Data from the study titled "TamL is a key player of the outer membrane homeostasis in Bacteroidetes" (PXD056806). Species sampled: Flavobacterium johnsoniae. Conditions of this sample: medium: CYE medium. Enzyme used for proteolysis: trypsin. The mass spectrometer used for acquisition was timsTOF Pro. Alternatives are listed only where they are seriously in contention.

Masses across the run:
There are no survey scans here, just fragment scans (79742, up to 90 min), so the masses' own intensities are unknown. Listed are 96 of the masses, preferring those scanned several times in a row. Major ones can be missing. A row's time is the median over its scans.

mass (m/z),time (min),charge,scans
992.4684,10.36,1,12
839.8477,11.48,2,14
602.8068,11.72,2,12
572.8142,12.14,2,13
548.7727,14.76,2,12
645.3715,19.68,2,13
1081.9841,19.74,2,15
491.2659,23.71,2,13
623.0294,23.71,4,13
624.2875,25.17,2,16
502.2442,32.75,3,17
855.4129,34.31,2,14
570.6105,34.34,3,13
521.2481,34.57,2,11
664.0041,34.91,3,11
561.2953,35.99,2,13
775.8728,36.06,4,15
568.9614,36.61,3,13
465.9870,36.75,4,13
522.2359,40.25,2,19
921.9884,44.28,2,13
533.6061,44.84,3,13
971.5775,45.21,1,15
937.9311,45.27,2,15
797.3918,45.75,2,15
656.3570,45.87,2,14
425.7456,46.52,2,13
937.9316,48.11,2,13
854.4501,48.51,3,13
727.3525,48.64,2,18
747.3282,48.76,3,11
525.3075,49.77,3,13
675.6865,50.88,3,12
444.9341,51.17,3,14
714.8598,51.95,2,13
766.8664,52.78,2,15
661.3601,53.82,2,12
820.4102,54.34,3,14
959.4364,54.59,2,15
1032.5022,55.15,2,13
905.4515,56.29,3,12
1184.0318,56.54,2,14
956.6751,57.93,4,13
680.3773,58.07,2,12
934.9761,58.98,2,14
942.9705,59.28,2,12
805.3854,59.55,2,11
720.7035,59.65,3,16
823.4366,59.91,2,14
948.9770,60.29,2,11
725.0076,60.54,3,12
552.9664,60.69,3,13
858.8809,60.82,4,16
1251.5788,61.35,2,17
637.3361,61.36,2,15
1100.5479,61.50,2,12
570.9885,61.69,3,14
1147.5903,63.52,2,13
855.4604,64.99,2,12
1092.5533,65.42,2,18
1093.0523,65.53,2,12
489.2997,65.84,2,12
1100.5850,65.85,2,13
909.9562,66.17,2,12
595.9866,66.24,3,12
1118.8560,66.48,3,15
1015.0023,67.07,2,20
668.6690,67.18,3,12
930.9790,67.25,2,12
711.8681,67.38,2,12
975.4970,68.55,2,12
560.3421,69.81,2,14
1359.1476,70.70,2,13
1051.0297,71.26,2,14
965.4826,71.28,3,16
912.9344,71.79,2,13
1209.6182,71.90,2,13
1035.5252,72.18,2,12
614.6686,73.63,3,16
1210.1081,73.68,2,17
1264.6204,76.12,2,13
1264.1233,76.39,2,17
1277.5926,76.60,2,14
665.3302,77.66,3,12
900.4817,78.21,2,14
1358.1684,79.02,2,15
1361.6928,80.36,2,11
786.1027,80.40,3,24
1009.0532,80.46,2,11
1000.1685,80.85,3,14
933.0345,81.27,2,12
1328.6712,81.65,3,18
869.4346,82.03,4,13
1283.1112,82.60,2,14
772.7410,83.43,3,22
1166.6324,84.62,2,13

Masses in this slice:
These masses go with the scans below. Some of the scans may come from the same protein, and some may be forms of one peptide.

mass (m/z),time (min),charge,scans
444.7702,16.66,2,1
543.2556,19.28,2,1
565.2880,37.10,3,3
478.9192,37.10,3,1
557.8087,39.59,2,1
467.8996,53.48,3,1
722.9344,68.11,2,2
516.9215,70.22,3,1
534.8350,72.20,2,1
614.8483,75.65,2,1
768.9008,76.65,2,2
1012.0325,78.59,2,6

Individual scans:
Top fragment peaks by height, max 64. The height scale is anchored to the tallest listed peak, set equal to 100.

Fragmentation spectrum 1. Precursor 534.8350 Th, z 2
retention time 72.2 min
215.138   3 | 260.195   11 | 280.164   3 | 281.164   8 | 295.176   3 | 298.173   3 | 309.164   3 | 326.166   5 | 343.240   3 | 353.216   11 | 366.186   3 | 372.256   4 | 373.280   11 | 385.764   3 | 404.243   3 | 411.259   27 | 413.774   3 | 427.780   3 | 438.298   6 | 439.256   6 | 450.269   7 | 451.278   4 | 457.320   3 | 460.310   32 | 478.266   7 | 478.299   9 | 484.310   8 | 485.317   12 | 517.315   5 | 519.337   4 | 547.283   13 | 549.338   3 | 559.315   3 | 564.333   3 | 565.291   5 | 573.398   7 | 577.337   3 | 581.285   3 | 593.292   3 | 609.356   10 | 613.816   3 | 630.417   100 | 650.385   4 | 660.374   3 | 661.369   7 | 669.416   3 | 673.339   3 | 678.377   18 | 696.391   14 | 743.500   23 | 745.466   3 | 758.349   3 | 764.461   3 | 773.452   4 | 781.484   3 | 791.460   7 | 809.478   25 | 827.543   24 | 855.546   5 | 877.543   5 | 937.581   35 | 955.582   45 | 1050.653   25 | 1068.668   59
Interpretation: LET[-18.0106]LGLSIIK
Reliability: 80%
Close rivals: LE[-18.0106]TLGLSIIK (10%)
Localization is not certain.
Identified fragments under the best match:
215.138   3 [a_2+] | 260.195   11 [y_2+] | 280.164   3 [?] | 281.164   8 [?] | 295.176   3 [?] | 298.173   3 [a_3+] | 309.164   3 [?] | 326.166   5 [b_3+] | 343.240   3 [?] | 353.216   11 [?] | 366.186   3 [?] | 372.256   4 [y_7++] | 373.280   11 [y_3+] | 385.764   3 [?] | 404.243   3 [?] | 411.259   27 [a_4+] | 413.774   3 [y_8++] | 427.780   3 [?] | 438.298   6 [?] | 439.256   6 [b_4+] | 450.269   7 [?] | 451.278   4 [?] | 457.320   3 [?] | 460.310   32 [y_4+] | 478.266   7 [b_5-H2O+] | 478.299   9 [y_9++] | 484.310   8 [?] | 485.317   12 [?] | 517.315   5 [?] | 519.337   4 [?] | 547.283   13 [?] | 549.338   3 [?] | 559.315   3 [?] | 564.333   3 [?] | 565.291   5 [?] | 573.398   7 [y_5+] | 577.337   3 [?] | 581.285   3 [?] | 593.292   3 [?] | 609.356   10 [b_6+] | 613.816   3 [?] | 630.417   100 [y_6+] | 650.385   4 [?] | 660.374   3 [?] | 661.369   7 [?] | 669.416   3 [?] | 673.339   3 [?] | 678.377   18 [b_7-H2O+] | 696.391   14 [b_7+] | 743.500   23 [y_7+] | 745.466   3 [?] | 758.349   3 [?] | 764.461   3 [?] | 773.452   4 [?] | 781.484   3 [a_8+] | 791.460   7 [b_8-H2O+] | 809.478   25 [b_8+] | 827.543   24 [?] | 855.546   5 [?] | 877.543   5 [?] | 937.581   35 [y_9-H2O+] | 955.582   45 [y_9+] | 1050.653   25 [?] | 1068.668   59 [precursor+]

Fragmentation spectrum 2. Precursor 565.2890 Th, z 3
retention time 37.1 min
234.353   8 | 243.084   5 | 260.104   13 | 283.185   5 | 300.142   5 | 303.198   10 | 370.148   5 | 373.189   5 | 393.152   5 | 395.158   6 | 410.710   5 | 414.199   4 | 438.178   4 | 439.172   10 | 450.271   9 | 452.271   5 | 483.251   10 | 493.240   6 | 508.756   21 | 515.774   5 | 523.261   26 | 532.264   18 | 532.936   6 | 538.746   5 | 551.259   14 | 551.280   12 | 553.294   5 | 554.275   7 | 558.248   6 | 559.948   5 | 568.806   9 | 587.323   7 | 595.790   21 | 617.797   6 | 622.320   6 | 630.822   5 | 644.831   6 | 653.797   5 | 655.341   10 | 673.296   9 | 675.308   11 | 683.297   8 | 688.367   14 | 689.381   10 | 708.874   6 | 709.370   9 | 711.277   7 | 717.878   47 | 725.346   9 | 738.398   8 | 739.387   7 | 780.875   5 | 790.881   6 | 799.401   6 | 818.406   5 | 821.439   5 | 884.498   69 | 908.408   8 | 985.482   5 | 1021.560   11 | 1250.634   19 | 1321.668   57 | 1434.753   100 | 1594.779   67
Interpretation: VC[+57.0215]LADNHPVTHFGVK
Reliability: 99%
Identified fragments:
234.353   8 [?] | 243.084   5 [?] | 260.104   13 [b_2+] | 283.185   5 [?] | 300.142   5 [?] | 303.198   10 [y_3+] | 370.148   5 [?] | 373.189   5 [b_3+] | 393.152   5 [?] | 395.158   6 [?] | 410.710   5 [?] | 414.199   4 [internal-LADN] | 438.178   4 [?] | 439.172   10 [?] | 450.271   9 [y_4+] | 452.271   5 [?] | 483.251   10 [?] | 493.240   6 [?] | 508.756   21 [?] | 515.774   5 [?] | 523.261   26 [?] | 532.264   18 [y_14+++] | 532.936   6 [?] | 538.746   5 [?] | 551.259   14 [?] | 551.280   12 [?] | 553.294   5 [?] | 554.275   7 [b_10++] | 558.248   6 [?] | 559.948   5 [?] | 568.806   9 [?] | 587.323   7 [y_5+] | 595.790   21 [?] | 617.797   6 [?] | 622.320   6 [?] | 630.822   5 [?] | 644.831   6 [?] | 653.797   5 [?] | 655.341   10 [?] | 673.296   9 [b_6+] | 675.308   11 [?] | 683.297   8 [?] | 688.367   14 [y_6+] | 689.381   10 [?] | 708.874   6 [y_13-H2O++] | 709.370   9 [y_13-NH3++] | 711.277   7 [?] | 717.878   47 [y_13++] | 725.346   9 [?] | 738.398   8 [?] | 739.387   7 [?] | 780.875   5 [?] | 790.881   6 [?] | 799.401   6 [?] | 818.406   5 [?] | 821.439   5 [?] | 884.498   69 [y_8+] | 908.408   8 [?] | 985.482   5 [?] | 1021.560   11 [y_9+] | 1250.634   19 [y_11+] | 1321.668   57 [y_12+] | 1434.753   100 [y_13+] | 1594.779   67 [y_14+]

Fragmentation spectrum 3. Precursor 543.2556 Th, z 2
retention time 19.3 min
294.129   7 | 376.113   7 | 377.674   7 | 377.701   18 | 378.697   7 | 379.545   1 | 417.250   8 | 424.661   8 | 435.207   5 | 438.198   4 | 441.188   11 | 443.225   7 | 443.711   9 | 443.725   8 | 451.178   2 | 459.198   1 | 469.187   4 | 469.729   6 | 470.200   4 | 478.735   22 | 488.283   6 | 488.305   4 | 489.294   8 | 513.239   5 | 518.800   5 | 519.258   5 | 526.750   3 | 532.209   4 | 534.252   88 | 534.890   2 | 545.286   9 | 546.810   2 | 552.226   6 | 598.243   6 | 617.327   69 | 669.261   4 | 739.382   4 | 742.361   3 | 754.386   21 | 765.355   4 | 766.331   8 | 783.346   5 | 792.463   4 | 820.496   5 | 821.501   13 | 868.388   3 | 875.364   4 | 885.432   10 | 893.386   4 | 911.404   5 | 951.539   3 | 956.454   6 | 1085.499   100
Interpretation: no confident match

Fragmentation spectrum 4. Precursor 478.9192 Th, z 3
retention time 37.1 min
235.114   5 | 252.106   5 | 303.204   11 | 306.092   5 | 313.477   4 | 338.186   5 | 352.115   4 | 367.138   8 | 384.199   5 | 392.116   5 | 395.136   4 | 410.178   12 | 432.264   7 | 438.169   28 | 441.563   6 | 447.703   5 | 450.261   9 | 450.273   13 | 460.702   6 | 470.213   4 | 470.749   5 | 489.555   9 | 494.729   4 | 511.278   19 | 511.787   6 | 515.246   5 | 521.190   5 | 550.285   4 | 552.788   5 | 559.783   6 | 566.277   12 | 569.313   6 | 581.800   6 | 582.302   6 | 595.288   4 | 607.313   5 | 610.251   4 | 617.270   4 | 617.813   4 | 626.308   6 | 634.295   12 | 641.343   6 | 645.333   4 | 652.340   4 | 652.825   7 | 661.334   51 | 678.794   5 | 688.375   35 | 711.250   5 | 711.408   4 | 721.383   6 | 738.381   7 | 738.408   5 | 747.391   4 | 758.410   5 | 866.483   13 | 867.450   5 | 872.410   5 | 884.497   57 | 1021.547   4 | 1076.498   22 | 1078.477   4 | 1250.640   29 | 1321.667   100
Relative to scan 2, the neutral mass is about 259.11 Da lighter. The peaks in common include scan 2's y_3+, y_4+, y_6+, y_8+, y_9+, y_11+ and y_12+.
Interpretation: LADNHPVTHFGVK
Reliability: 99%
Identified fragments:
235.114   5 [?] | 252.106   5 [internal-NH] | 303.204   11 [y_3+] | 306.092   5 [?] | 313.477   4 [?] | 338.186   5 [?] | 352.115   4 [?] | 367.138   8 [internal-DNH] | 384.199   5 [?] | 392.116   5 [?] | 395.136   4 [?] | 410.178   12 [?] | 432.264   7 [?] | 438.169   28 [internal-ADNH] | 441.563   6 [?] | 447.703   5 [?] | 450.261   9 [?] | 450.273   13 [y_4+] | 460.702   6 [?] | 470.213   4 [?] | 470.749   5 [?] | 489.555   9 [?] | 494.729   4 [?] | 511.278   19 [y_9++] | 511.787   6 [?] | 515.246   5 [?] | 521.190   5 [?] | 550.285   4 [?] | 552.788   5 [?] | 559.783   6 [y_10-NH3++] | 566.277   12 [?] | 569.313   6 [?] | 581.800   6 [?] | 582.302   6 [internal-PVTHF] | 595.288   4 [b_11++] | 607.313   5 [?] | 610.251   4 [?] | 617.270   4 [?] | 617.813   4 [?] | 626.308   6 [?] | 634.295   12 [?] | 641.343   6 [?] | 645.333   4 [?] | 652.340   4 [y_12-H2O++] | 652.825   7 [y_12-NH3++] | 661.334   51 [y_12++] | 678.794   5 [?] | 688.375   35 [y_6+] | 711.250   5 [?] | 711.408   4 [?] | 721.383   6 [?] | 738.381   7 [?] | 738.408   5 [?] | 747.391   4 [b_7+] | 758.410   5 [?] | 866.483   13 [y_8-H2O+] | 867.450   5 [?] | 872.410   5 [?] | 884.497   57 [y_8+] | 1021.547   4 [y_9+] | 1076.498   22 [?] | 1078.477   4 [?] | 1250.640   29 [y_11+] | 1321.667   100 [y_12+]

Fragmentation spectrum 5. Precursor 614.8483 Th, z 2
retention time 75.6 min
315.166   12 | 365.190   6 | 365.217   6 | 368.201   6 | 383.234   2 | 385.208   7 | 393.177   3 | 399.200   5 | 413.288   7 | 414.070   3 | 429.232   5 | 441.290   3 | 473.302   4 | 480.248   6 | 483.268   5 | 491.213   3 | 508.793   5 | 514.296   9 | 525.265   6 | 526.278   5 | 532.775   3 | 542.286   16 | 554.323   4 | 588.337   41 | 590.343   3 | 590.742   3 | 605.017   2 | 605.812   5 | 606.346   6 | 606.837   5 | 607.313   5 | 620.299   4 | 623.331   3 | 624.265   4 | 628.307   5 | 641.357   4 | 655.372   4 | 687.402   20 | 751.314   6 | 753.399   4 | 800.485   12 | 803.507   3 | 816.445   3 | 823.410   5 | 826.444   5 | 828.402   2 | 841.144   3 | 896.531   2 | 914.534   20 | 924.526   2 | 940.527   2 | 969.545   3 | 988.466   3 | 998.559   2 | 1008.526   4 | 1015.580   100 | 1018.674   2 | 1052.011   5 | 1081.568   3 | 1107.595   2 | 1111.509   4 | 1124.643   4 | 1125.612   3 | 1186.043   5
Interpretation: NVTNLVDLVNK
Reliability: 99%
Identified fragments:
315.166   12 [b_3+] | 365.190   6 [?] | 365.217   6 [?] | 368.201   6 [?] | 383.234   2 [?] | 385.208   7 [?] | 393.177   3 [?] | 399.200   5 [?] | 413.288   7 [?] | 414.070   3 [?] | 429.232   5 [?] | 441.290   3 [?] | 473.302   4 [y_4+] | 480.248   6 [?] | 483.268   5 [?] | 491.213   3 [?] | 508.793   5 [?] | 514.296   9 [a_5+] | 525.265   6 [b_5-NH3+] | 526.278   5 [?] | 532.775   3 [?] | 542.286   16 [b_5+] | 554.323   4 [?] | 588.337   41 [y_5+] | 590.343   3 [?] | 590.742   3 [?] | 605.017   2 [?] | 605.812   5 [?] | 606.346   6 [precursor-NH3++] | 606.837   5 [?] | 607.313   5 [?] | 620.299   4 [?] | 623.331   3 [?] | 624.265   4 [?] | 628.307   5 [?] | 641.357   4 [b_6+] | 655.372   4 [?] | 687.402   20 [y_6+] | 751.314   6 [?] | 753.399   4 [?] | 800.485   12 [y_7+] | 803.507   3 [?] | 816.445   3 [?] | 823.410   5 [?] | 826.444   5 [?] | 828.402   2 [?] | 841.144   3 [?] | 896.531   2 [y_8-H2O+] | 914.534   20 [y_8+] | 924.526   2 [?] | 940.527   2 [?] | 969.545   3 [?] | 988.466   3 [?] | 998.559   2 [y_9-NH3+] | 1008.526   4 [?] | 1015.580   100 [y_9+] | 1018.674   2 [?] | 1052.011   5 [?] | 1081.568   3 [?] | 1107.595   2 [?] | 1111.509   4 [?] | 1124.643   4 [?] | 1125.612   3 [?] | 1186.043   5 [?]

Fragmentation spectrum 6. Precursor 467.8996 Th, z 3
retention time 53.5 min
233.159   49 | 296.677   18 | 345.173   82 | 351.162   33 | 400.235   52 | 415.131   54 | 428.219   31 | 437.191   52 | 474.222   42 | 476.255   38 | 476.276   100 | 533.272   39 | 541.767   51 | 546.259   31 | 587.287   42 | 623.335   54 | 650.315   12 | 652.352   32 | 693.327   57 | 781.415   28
Interpretation: SEKEFASFLESK
Reliability: 80%
Identified fragments:
233.159   49 [?] | 296.677   18 [?] | 345.173   82 [b_3+] | 351.162   33 [?] | 400.235   52 [?] | 415.131   54 [?] | 428.219   31 [?] | 437.191   52 [?] | 474.222   42 [b_4+] | 476.255   38 [internal-KEFA] | 476.276   100 [y_4+] | 533.272   39 [?] | 541.767   51 [?] | 546.259   31 [?] | 587.287   42 [?] | 623.335   54 [y_5+] | 650.315   12 [?] | 652.352   32 [?] | 693.327   57 [?] | 781.415   28 [y_7+]

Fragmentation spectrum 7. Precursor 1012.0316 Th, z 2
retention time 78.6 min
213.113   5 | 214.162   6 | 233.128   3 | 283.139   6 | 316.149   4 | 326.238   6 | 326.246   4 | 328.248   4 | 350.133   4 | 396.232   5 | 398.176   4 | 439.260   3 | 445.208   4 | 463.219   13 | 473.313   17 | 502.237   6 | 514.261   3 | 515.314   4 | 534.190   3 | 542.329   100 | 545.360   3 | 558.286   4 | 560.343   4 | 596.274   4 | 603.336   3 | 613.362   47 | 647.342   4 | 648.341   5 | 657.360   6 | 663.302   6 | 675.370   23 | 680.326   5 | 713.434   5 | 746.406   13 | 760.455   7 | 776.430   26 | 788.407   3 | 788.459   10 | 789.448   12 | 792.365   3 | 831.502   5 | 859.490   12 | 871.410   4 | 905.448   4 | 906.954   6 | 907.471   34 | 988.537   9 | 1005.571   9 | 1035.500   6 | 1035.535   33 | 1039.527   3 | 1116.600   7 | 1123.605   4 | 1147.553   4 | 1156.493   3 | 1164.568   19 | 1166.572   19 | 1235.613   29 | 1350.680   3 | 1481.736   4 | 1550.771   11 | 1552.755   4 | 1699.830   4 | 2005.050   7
Interpretation: IVIFSDLAEQMYAPNAIK
Reliability: 99%
Identified fragments:
213.113   5 [?] | 214.162   6 [?] | 233.128   3 [?] | 283.139   6 [internal-APN] | 316.149   4 [internal-SDL] | 326.238   6 [?] | 326.246   4 [b_3+] | 328.248   4 [?] | 350.133   4 [internal-FSD] | 396.232   5 [?] | 398.176   4 [?] | 439.260   3 [?] | 445.208   4 [?] | 463.219   13 [internal-IFSD] | 473.313   17 [b_4+] | 502.237   6 [?] | 514.261   3 [?] | 515.314   4 [?] | 534.190   3 [?] | 542.329   100 [y_5+] | 545.360   3 [?] | 558.286   4 [?] | 560.343   4 [b_5+] | 596.274   4 [?] | 603.336   3 [?] | 613.362   47 [y_6+] | 647.342   4 [?] | 648.341   5 [?] | 657.360   6 [b_6-H2O+] | 663.302   6 [?] | 675.370   23 [b_6+] | 680.326   5 [?] | 713.434   5 [?] | 746.406   13 [?] | 760.455   7 [?] | 776.430   26 [y_7+] | 788.407   3 [?] | 788.459   10 [b_7+] | 789.448   12 [?] | 792.365   3 [?] | 831.502   5 [a_8+] | 859.490   12 [b_8+] | 871.410   4 [?] | 905.448   4 [?] | 906.954   6 [?] | 907.471   34 [y_8+] | 988.537   9 [b_9+] | 1005.571   9 [?] | 1035.500   6 [?] | 1035.535   33 [y_9+] | 1039.527   3 [?] | 1116.600   7 [b_10+] | 1123.605   4 [?] | 1147.553   4 [y_10-NH3+] | 1156.493   3 [?] | 1164.568   19 [y_10+] | 1166.572   19 [?] | 1235.613   29 [y_11+] | 1350.680   3 [?] | 1481.736   4 [b_13+] | 1550.771   11 [y_14+] | 1552.755   4 [?] | 1699.830   4 [?] | 2005.050   7 [?]

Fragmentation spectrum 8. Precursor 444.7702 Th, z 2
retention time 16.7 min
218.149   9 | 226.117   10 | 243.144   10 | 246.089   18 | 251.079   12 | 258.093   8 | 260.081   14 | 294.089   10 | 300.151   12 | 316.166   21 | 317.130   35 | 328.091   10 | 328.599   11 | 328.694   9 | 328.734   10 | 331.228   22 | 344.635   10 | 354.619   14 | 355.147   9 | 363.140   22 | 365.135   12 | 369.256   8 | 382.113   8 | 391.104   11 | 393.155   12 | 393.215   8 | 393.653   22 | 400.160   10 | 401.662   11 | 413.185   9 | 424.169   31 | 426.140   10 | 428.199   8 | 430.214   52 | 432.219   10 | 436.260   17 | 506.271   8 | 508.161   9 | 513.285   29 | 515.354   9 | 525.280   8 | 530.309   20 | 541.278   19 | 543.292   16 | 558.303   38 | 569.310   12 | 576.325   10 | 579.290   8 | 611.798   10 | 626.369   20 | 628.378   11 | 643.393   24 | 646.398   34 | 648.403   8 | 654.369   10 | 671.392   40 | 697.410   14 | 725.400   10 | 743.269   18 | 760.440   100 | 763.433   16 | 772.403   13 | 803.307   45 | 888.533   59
Interpretation: KNMALIAK
Reliability: 98%
Identified fragments:
218.149   9 [y_2+] | 226.117   10 [b_2-NH3+] | 243.144   10 [b_2+] | 246.089   18 [?] | 251.079   12 [?] | 258.093   8 [?] | 260.081   14 [?] | 294.089   10 [?] | 300.151   12 [?] | 316.166   21 [internal-MAL] | 317.130   35 [internal-NMA] | 328.091   10 [?] | 328.599   11 [?] | 328.694   9 [?] | 328.734   10 [?] | 331.228   22 [y_3+] | 344.635   10 [?] | 354.619   14 [?] | 355.147   9 [?] | 363.140   22 [?] | 365.135   12 [?] | 369.256   8 [?] | 382.113   8 [?] | 391.104   11 [?] | 393.155   12 [?] | 393.215   8 [?] | 393.653   22 [?] | 400.160   10 [?] | 401.662   11 [?] | 413.185   9 [?] | 424.169   31 [?] | 426.140   10 [?] | 428.199   8 [b_4-NH3+] | 430.214   52 [internal-NMAL] | 432.219   10 [?] | 436.260   17 [precursor-NH3++] | 506.271   8 [?] | 508.161   9 [?] | 513.285   29 [?] | 515.354   9 [y_5+] | 525.280   8 [?] | 530.309   20 [a_5+] | 541.278   19 [b_5-NH3+] | 543.292   16 [?] | 558.303   38 [b_5+] | 569.310   12 [?] | 576.325   10 [?] | 579.290   8 [?] | 611.798   10 [?] | 626.369   20 [?] | 628.378   11 [?] | 643.393   24 [a_6+] | 646.398   34 [y_6+] | 648.403   8 [?] | 654.369   10 [b_6-NH3+] | 671.392   40 [b_6+] | 697.410   14 [?] | 725.400   10 [b_7-NH3+] | 743.269   18 [?] | 760.440   100 [y_7+] | 763.433   16 [?] | 772.403   13 [?] | 803.307   45 [?] | 888.533   59 [precursor+]

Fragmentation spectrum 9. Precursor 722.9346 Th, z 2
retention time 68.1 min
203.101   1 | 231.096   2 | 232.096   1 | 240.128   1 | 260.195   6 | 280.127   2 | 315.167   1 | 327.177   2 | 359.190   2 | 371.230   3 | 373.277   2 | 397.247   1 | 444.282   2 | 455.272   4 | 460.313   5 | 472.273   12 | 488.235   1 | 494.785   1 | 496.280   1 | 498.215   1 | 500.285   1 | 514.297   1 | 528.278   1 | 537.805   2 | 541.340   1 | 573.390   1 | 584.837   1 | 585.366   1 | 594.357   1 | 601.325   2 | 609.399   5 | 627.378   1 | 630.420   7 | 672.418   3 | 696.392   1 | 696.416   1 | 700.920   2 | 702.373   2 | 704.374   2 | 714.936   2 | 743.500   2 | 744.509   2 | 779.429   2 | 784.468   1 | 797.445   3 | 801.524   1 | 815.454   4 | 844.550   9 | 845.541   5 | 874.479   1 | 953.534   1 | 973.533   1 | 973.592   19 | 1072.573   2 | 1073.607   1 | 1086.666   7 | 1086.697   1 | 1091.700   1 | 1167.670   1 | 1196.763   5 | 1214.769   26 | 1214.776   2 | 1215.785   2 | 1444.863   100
Interpretation: TEKLETLGLSIIK
Reliability: 99%
Identified fragments:
203.101   1 [a_2+] | 231.096   2 [b_2+] | 232.096   1 [?] | 240.128   1 [?] | 260.195   6 [y_2+] | 280.127   2 [?] | 315.167   1 [?] | 327.177   2 [?] | 359.190   2 [b_3+] | 371.230   3 [internal-EKL] | 373.277   2 [y_3+] | 397.247   1 [?] | 444.282   2 [a_4+] | 455.272   4 [?] | 460.313   5 [y_4+] | 472.273   12 [b_4+] | 488.235   1 [?] | 494.785   1 [?] | 496.280   1 [?] | 498.215   1 [?] | 500.285   1 [?] | 514.297   1 [?] | 528.278   1 [b_10-NH3++] | 537.805   2 [?] | 541.340   1 [?] | 573.390   1 [y_5+] | 584.837   1 [b_11-NH3++] | 585.366   1 [?] | 594.357   1 [?] | 601.325   2 [b_5+] | 609.399   5 [?] | 627.378   1 [?] | 630.420   7 [y_6+] | 672.418   3 [y_12++] | 696.392   1 [?] | 696.416   1 [?] | 700.920   2 [?] | 702.373   2 [b_6+] | 704.374   2 [?] | 714.936   2 [?] | 743.500   2 [y_7+] | 744.509   2 [?] | 779.429   2 [?] | 784.468   1 [?] | 797.445   3 [b_7-H2O+] | 801.524   1 [?] | 815.454   4 [b_7+] | 844.550   9 [y_8+] | 845.541   5 [?] | 874.479   1 [?] | 953.534   1 [?] | 973.533   1 [?] | 973.592   19 [y_9+] | 1072.573   2 [b_10+] | 1073.607   1 [?] | 1086.666   7 [y_10+] | 1086.697   1 [?] | 1091.700   1 [?] | 1167.670   1 [b_11-H2O+] | 1196.763   5 [y_11-H2O+] | 1214.769   26 [y_11+] | 1214.776   2 [?] | 1215.785   2 [?] | 1444.863   100 [precursor+]

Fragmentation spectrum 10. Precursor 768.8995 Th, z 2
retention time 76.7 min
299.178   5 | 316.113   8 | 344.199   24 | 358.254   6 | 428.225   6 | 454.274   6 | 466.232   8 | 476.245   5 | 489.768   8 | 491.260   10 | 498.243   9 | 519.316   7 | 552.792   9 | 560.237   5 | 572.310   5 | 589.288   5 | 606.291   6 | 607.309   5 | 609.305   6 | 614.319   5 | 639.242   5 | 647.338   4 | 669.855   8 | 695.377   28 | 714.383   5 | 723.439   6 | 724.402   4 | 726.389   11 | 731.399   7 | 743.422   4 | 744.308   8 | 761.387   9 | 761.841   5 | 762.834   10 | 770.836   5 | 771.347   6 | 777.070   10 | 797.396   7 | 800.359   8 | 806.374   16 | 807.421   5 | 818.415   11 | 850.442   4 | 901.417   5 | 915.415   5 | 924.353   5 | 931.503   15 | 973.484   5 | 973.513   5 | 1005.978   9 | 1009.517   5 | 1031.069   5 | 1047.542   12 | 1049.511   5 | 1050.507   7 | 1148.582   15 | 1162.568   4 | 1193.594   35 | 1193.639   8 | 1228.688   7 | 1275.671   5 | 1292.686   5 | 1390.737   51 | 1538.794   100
Interpretation: FPVFDLSNEVLEK
Reliability: 99%
Identified fragments:
299.178   5 [?] | 316.113   8 [?] | 344.199   24 [b_3+] | 358.254   6 [?] | 428.225   6 [?] | 454.274   6 [?] | 466.232   8 [?] | 476.245   5 [?] | 489.768   8 [?] | 491.260   10 [b_4+] | 498.243   9 [?] | 519.316   7 [?] | 552.792   9 [?] | 560.237   5 [?] | 572.310   5 [internal-PVFDL] | 589.288   5 [?] | 606.291   6 [b_5+] | 607.309   5 [?] | 609.305   6 [?] | 614.319   5 [?] | 639.242   5 [?] | 647.338   4 [?] | 669.855   8 [?] | 695.377   28 [y_12++] | 714.383   5 [?] | 723.439   6 [?] | 724.402   4 [?] | 726.389   11 [?] | 731.399   7 [y_6+] | 743.422   4 [?] | 744.308   8 [?] | 761.387   9 [?] | 761.841   5 [?] | 762.834   10 [?] | 770.836   5 [?] | 771.347   6 [?] | 777.070   10 [?] | 797.396   7 [?] | 800.359   8 [?] | 806.374   16 [?] | 807.421   5 [?] | 818.415   11 [y_7+] | 850.442   4 [?] | 901.417   5 [?] | 915.415   5 [?] | 924.353   5 [?] | 931.503   15 [y_8+] | 973.484   5 [?] | 973.513   5 [?] | 1005.978   9 [?] | 1009.517   5 [?] | 1031.069   5 [?] | 1047.542   12 [?] | 1049.511   5 [b_9+] | 1050.507   7 [b_9+ iso1] | 1148.582   15 [b_10+] | 1162.568   4 [?] | 1193.594   35 [y_10+] | 1193.639   8 [?] | 1228.688   7 [?] | 1275.671   5 [y_11-NH3+] | 1292.686   5 [y_11+] | 1390.737   51 [?] | 1538.794   100 [?]

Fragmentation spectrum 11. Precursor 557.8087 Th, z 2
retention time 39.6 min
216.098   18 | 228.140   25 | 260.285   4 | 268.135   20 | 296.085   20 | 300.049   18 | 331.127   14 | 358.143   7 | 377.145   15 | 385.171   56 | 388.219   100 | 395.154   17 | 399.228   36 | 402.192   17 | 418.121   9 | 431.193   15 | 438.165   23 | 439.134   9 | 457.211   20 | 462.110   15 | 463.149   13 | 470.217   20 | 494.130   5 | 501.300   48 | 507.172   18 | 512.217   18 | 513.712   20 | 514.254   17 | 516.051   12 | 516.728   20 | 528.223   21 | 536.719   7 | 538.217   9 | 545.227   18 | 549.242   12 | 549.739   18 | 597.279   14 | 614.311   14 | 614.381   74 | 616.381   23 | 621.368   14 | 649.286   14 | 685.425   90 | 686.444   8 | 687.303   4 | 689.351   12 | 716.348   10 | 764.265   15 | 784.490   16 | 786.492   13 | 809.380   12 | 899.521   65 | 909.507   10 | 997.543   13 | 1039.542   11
Interpretation: TNDVAILPSGK
Reliability: 99%
Identified fragments:
216.098   18 [b_2+] | 228.140   25 [?] | 260.285   4 [?] | 268.135   20 [?] | 296.085   20 [?] | 300.049   18 [?] | 331.127   14 [b_3+] | 358.143   7 [?] | 377.145   15 [?] | 385.171   56 [?] | 388.219   100 [y_4+] | 395.154   17 [?] | 399.228   36 [?] | 402.192   17 [?] | 418.121   9 [?] | 431.193   15 [?] | 438.165   23 [?] | 439.134   9 [?] | 457.211   20 [?] | 462.110   15 [?] | 463.149   13 [?] | 470.217   20 [?] | 494.130   5 [?] | 501.300   48 [y_5+] | 507.172   18 [?] | 512.217   18 [?] | 513.712   20 [?] | 514.254   17 [?] | 516.051   12 [?] | 516.728   20 [?] | 528.223   21 [?] | 536.719   7 [?] | 538.217   9 [?] | 545.227   18 [?] | 549.242   12 [?] | 549.739   18 [?] | 597.279   14 [b_6-NH3+] | 614.311   14 [b_6+] | 614.381   74 [y_6+] | 616.381   23 [?] | 621.368   14 [?] | 649.286   14 [?] | 685.425   90 [y_7+] | 686.444   8 [?] | 687.303   4 [?] | 689.351   12 [?] | 716.348   10 [?] | 764.265   15 [?] | 784.490   16 [y_8+] | 786.492   13 [?] | 809.380   12 [?] | 899.521   65 [y_9+] | 909.507   10 [?] | 997.543   13 [?] | 1039.542   11 [?]

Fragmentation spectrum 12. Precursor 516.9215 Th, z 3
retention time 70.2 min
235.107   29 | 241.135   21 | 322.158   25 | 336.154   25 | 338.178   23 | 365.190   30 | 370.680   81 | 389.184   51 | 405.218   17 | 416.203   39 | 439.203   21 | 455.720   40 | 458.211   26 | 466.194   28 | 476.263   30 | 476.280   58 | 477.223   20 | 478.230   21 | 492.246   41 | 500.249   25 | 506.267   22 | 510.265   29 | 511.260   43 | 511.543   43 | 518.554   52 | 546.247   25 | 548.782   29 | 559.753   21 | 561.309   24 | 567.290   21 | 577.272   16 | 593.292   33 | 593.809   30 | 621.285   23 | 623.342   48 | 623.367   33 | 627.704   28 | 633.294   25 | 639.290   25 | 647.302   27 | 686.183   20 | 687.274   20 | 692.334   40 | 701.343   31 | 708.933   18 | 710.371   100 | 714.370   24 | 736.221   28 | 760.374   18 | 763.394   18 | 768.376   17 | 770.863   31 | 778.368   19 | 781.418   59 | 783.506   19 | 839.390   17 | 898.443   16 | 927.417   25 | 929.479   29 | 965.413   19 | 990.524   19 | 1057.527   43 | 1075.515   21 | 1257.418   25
Interpretation: FSEKEFASFLESK
Reliability: 99%
Identified fragments:
235.107   29 [b_2+] | 241.135   21 [?] | 322.158   25 [?] | 336.154   25 [a_3+] | 338.178   23 [?] | 365.190   30 [?] | 370.680   81 [?] | 389.184   51 [?] | 405.218   17 [?] | 416.203   39 [?] | 439.203   21 [?] | 455.720   40 [?] | 458.211   26 [?] | 466.194   28 [?] | 476.263   30 [y_4+] | 476.280   58 [?] | 477.223   20 [?] | 478.230   21 [?] | 492.246   41 [b_4+] | 500.249   25 [?] | 506.267   22 [?] | 510.265   29 [?] | 511.260   43 [?] | 511.543   43 [?] | 518.554   52 [?] | 546.247   25 [?] | 548.782   29 [?] | 559.753   21 [?] | 561.309   24 [?] | 567.290   21 [?] | 577.272   16 [?] | 593.292   33 [a_5+] | 593.809   30 [?] | 621.285   23 [b_5+] | 623.342   48 [y_5+] | 623.367   33 [?] | 627.704   28 [?] | 633.294   25 [?] | 639.290   25 [?] | 647.302   27 [?] | 686.183   20 [?] | 687.274   20 [?] | 692.334   40 [y_12-H2O++] | 701.343   31 [y_12++] | 708.933   18 [?] | 710.371   100 [y_6+] | 714.370   24 [?] | 736.221   28 [?] | 760.374   18 [?] | 763.394   18 [y_7-H2O+] | 768.376   17 [?] | 770.863   31 [?] | 778.368   19 [?] | 781.418   59 [y_7+] | 783.506   19 [?] | 839.390   17 [b_7+] | 898.443   16 [?] | 927.417   25 [?] | 929.479   29 [?] | 965.413   19 [?] | 990.524   19 [?] | 1057.527   43 [y_9+] | 1075.515   21 [?] | 1257.418   25 [?]

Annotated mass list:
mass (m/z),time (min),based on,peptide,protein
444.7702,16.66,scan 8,KNMALIAK,"Two component transcriptional regulator, LuxR family (A0A1M5FV01)"
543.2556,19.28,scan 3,unassigned,-
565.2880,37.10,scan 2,VC[+57.0215]LADNHPVTHFGVK,"Two component transcriptional regulator, LuxR family (A0A1M5FV01)"
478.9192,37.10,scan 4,LADNHPVTHFGVK,"Two component transcriptional regulator, LuxR family (A0A1M5FV01)"
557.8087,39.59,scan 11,TNDVAILPSGK,Coenzyme F390 synthetase-like protein (A5FL48)
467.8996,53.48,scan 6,SEKEFASFLESK (uncertain),"Coenzyme F390 synthetase-like protein (A5FL48), if the peptide is right"
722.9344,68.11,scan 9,TEKLETLGLSIIK,"Two component transcriptional regulator, LuxR family (A0A1M5FV01)"
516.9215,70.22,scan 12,FSEKEFASFLESK,Coenzyme F390 synthetase-like protein (A5FL48)
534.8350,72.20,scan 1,LET[-18.0106]LGLSIIK (site uncertain),"Two component transcriptional regulator, LuxR family (A0A1M5FV01)"
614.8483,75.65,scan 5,NVTNLVDLVNK,"Two component transcriptional regulator, LuxR family (A0A1M5FV01)"
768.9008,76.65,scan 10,FPVFDLSNEVLEK,Coenzyme F390 synthetase-like protein (A5FL48)
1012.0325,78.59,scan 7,IVIFSDLAEQMYAPNAIK,"Two component transcriptional regulator, LuxR family (A0A1M5FV01)"

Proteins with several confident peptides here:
- Scans 1, 2, 4, 5, 7, 8 and 9: 7 peptides of Two component transcriptional regulator, LuxR family (SAMN05444388_101114, A0A1M5FV01). These scans cover residues 4-18, 78-95, 105-117, 131-138 and 192-202 of its 209 residues.
- Scans 10, 11 and 12: 3 peptides of Coenzyme F390 synthetase-like protein (Fjoh_1040, A5FL48). These scans cover residues 29-41, 169-181 and 337-347 of its 436 residues. Scan 6 may belong here too.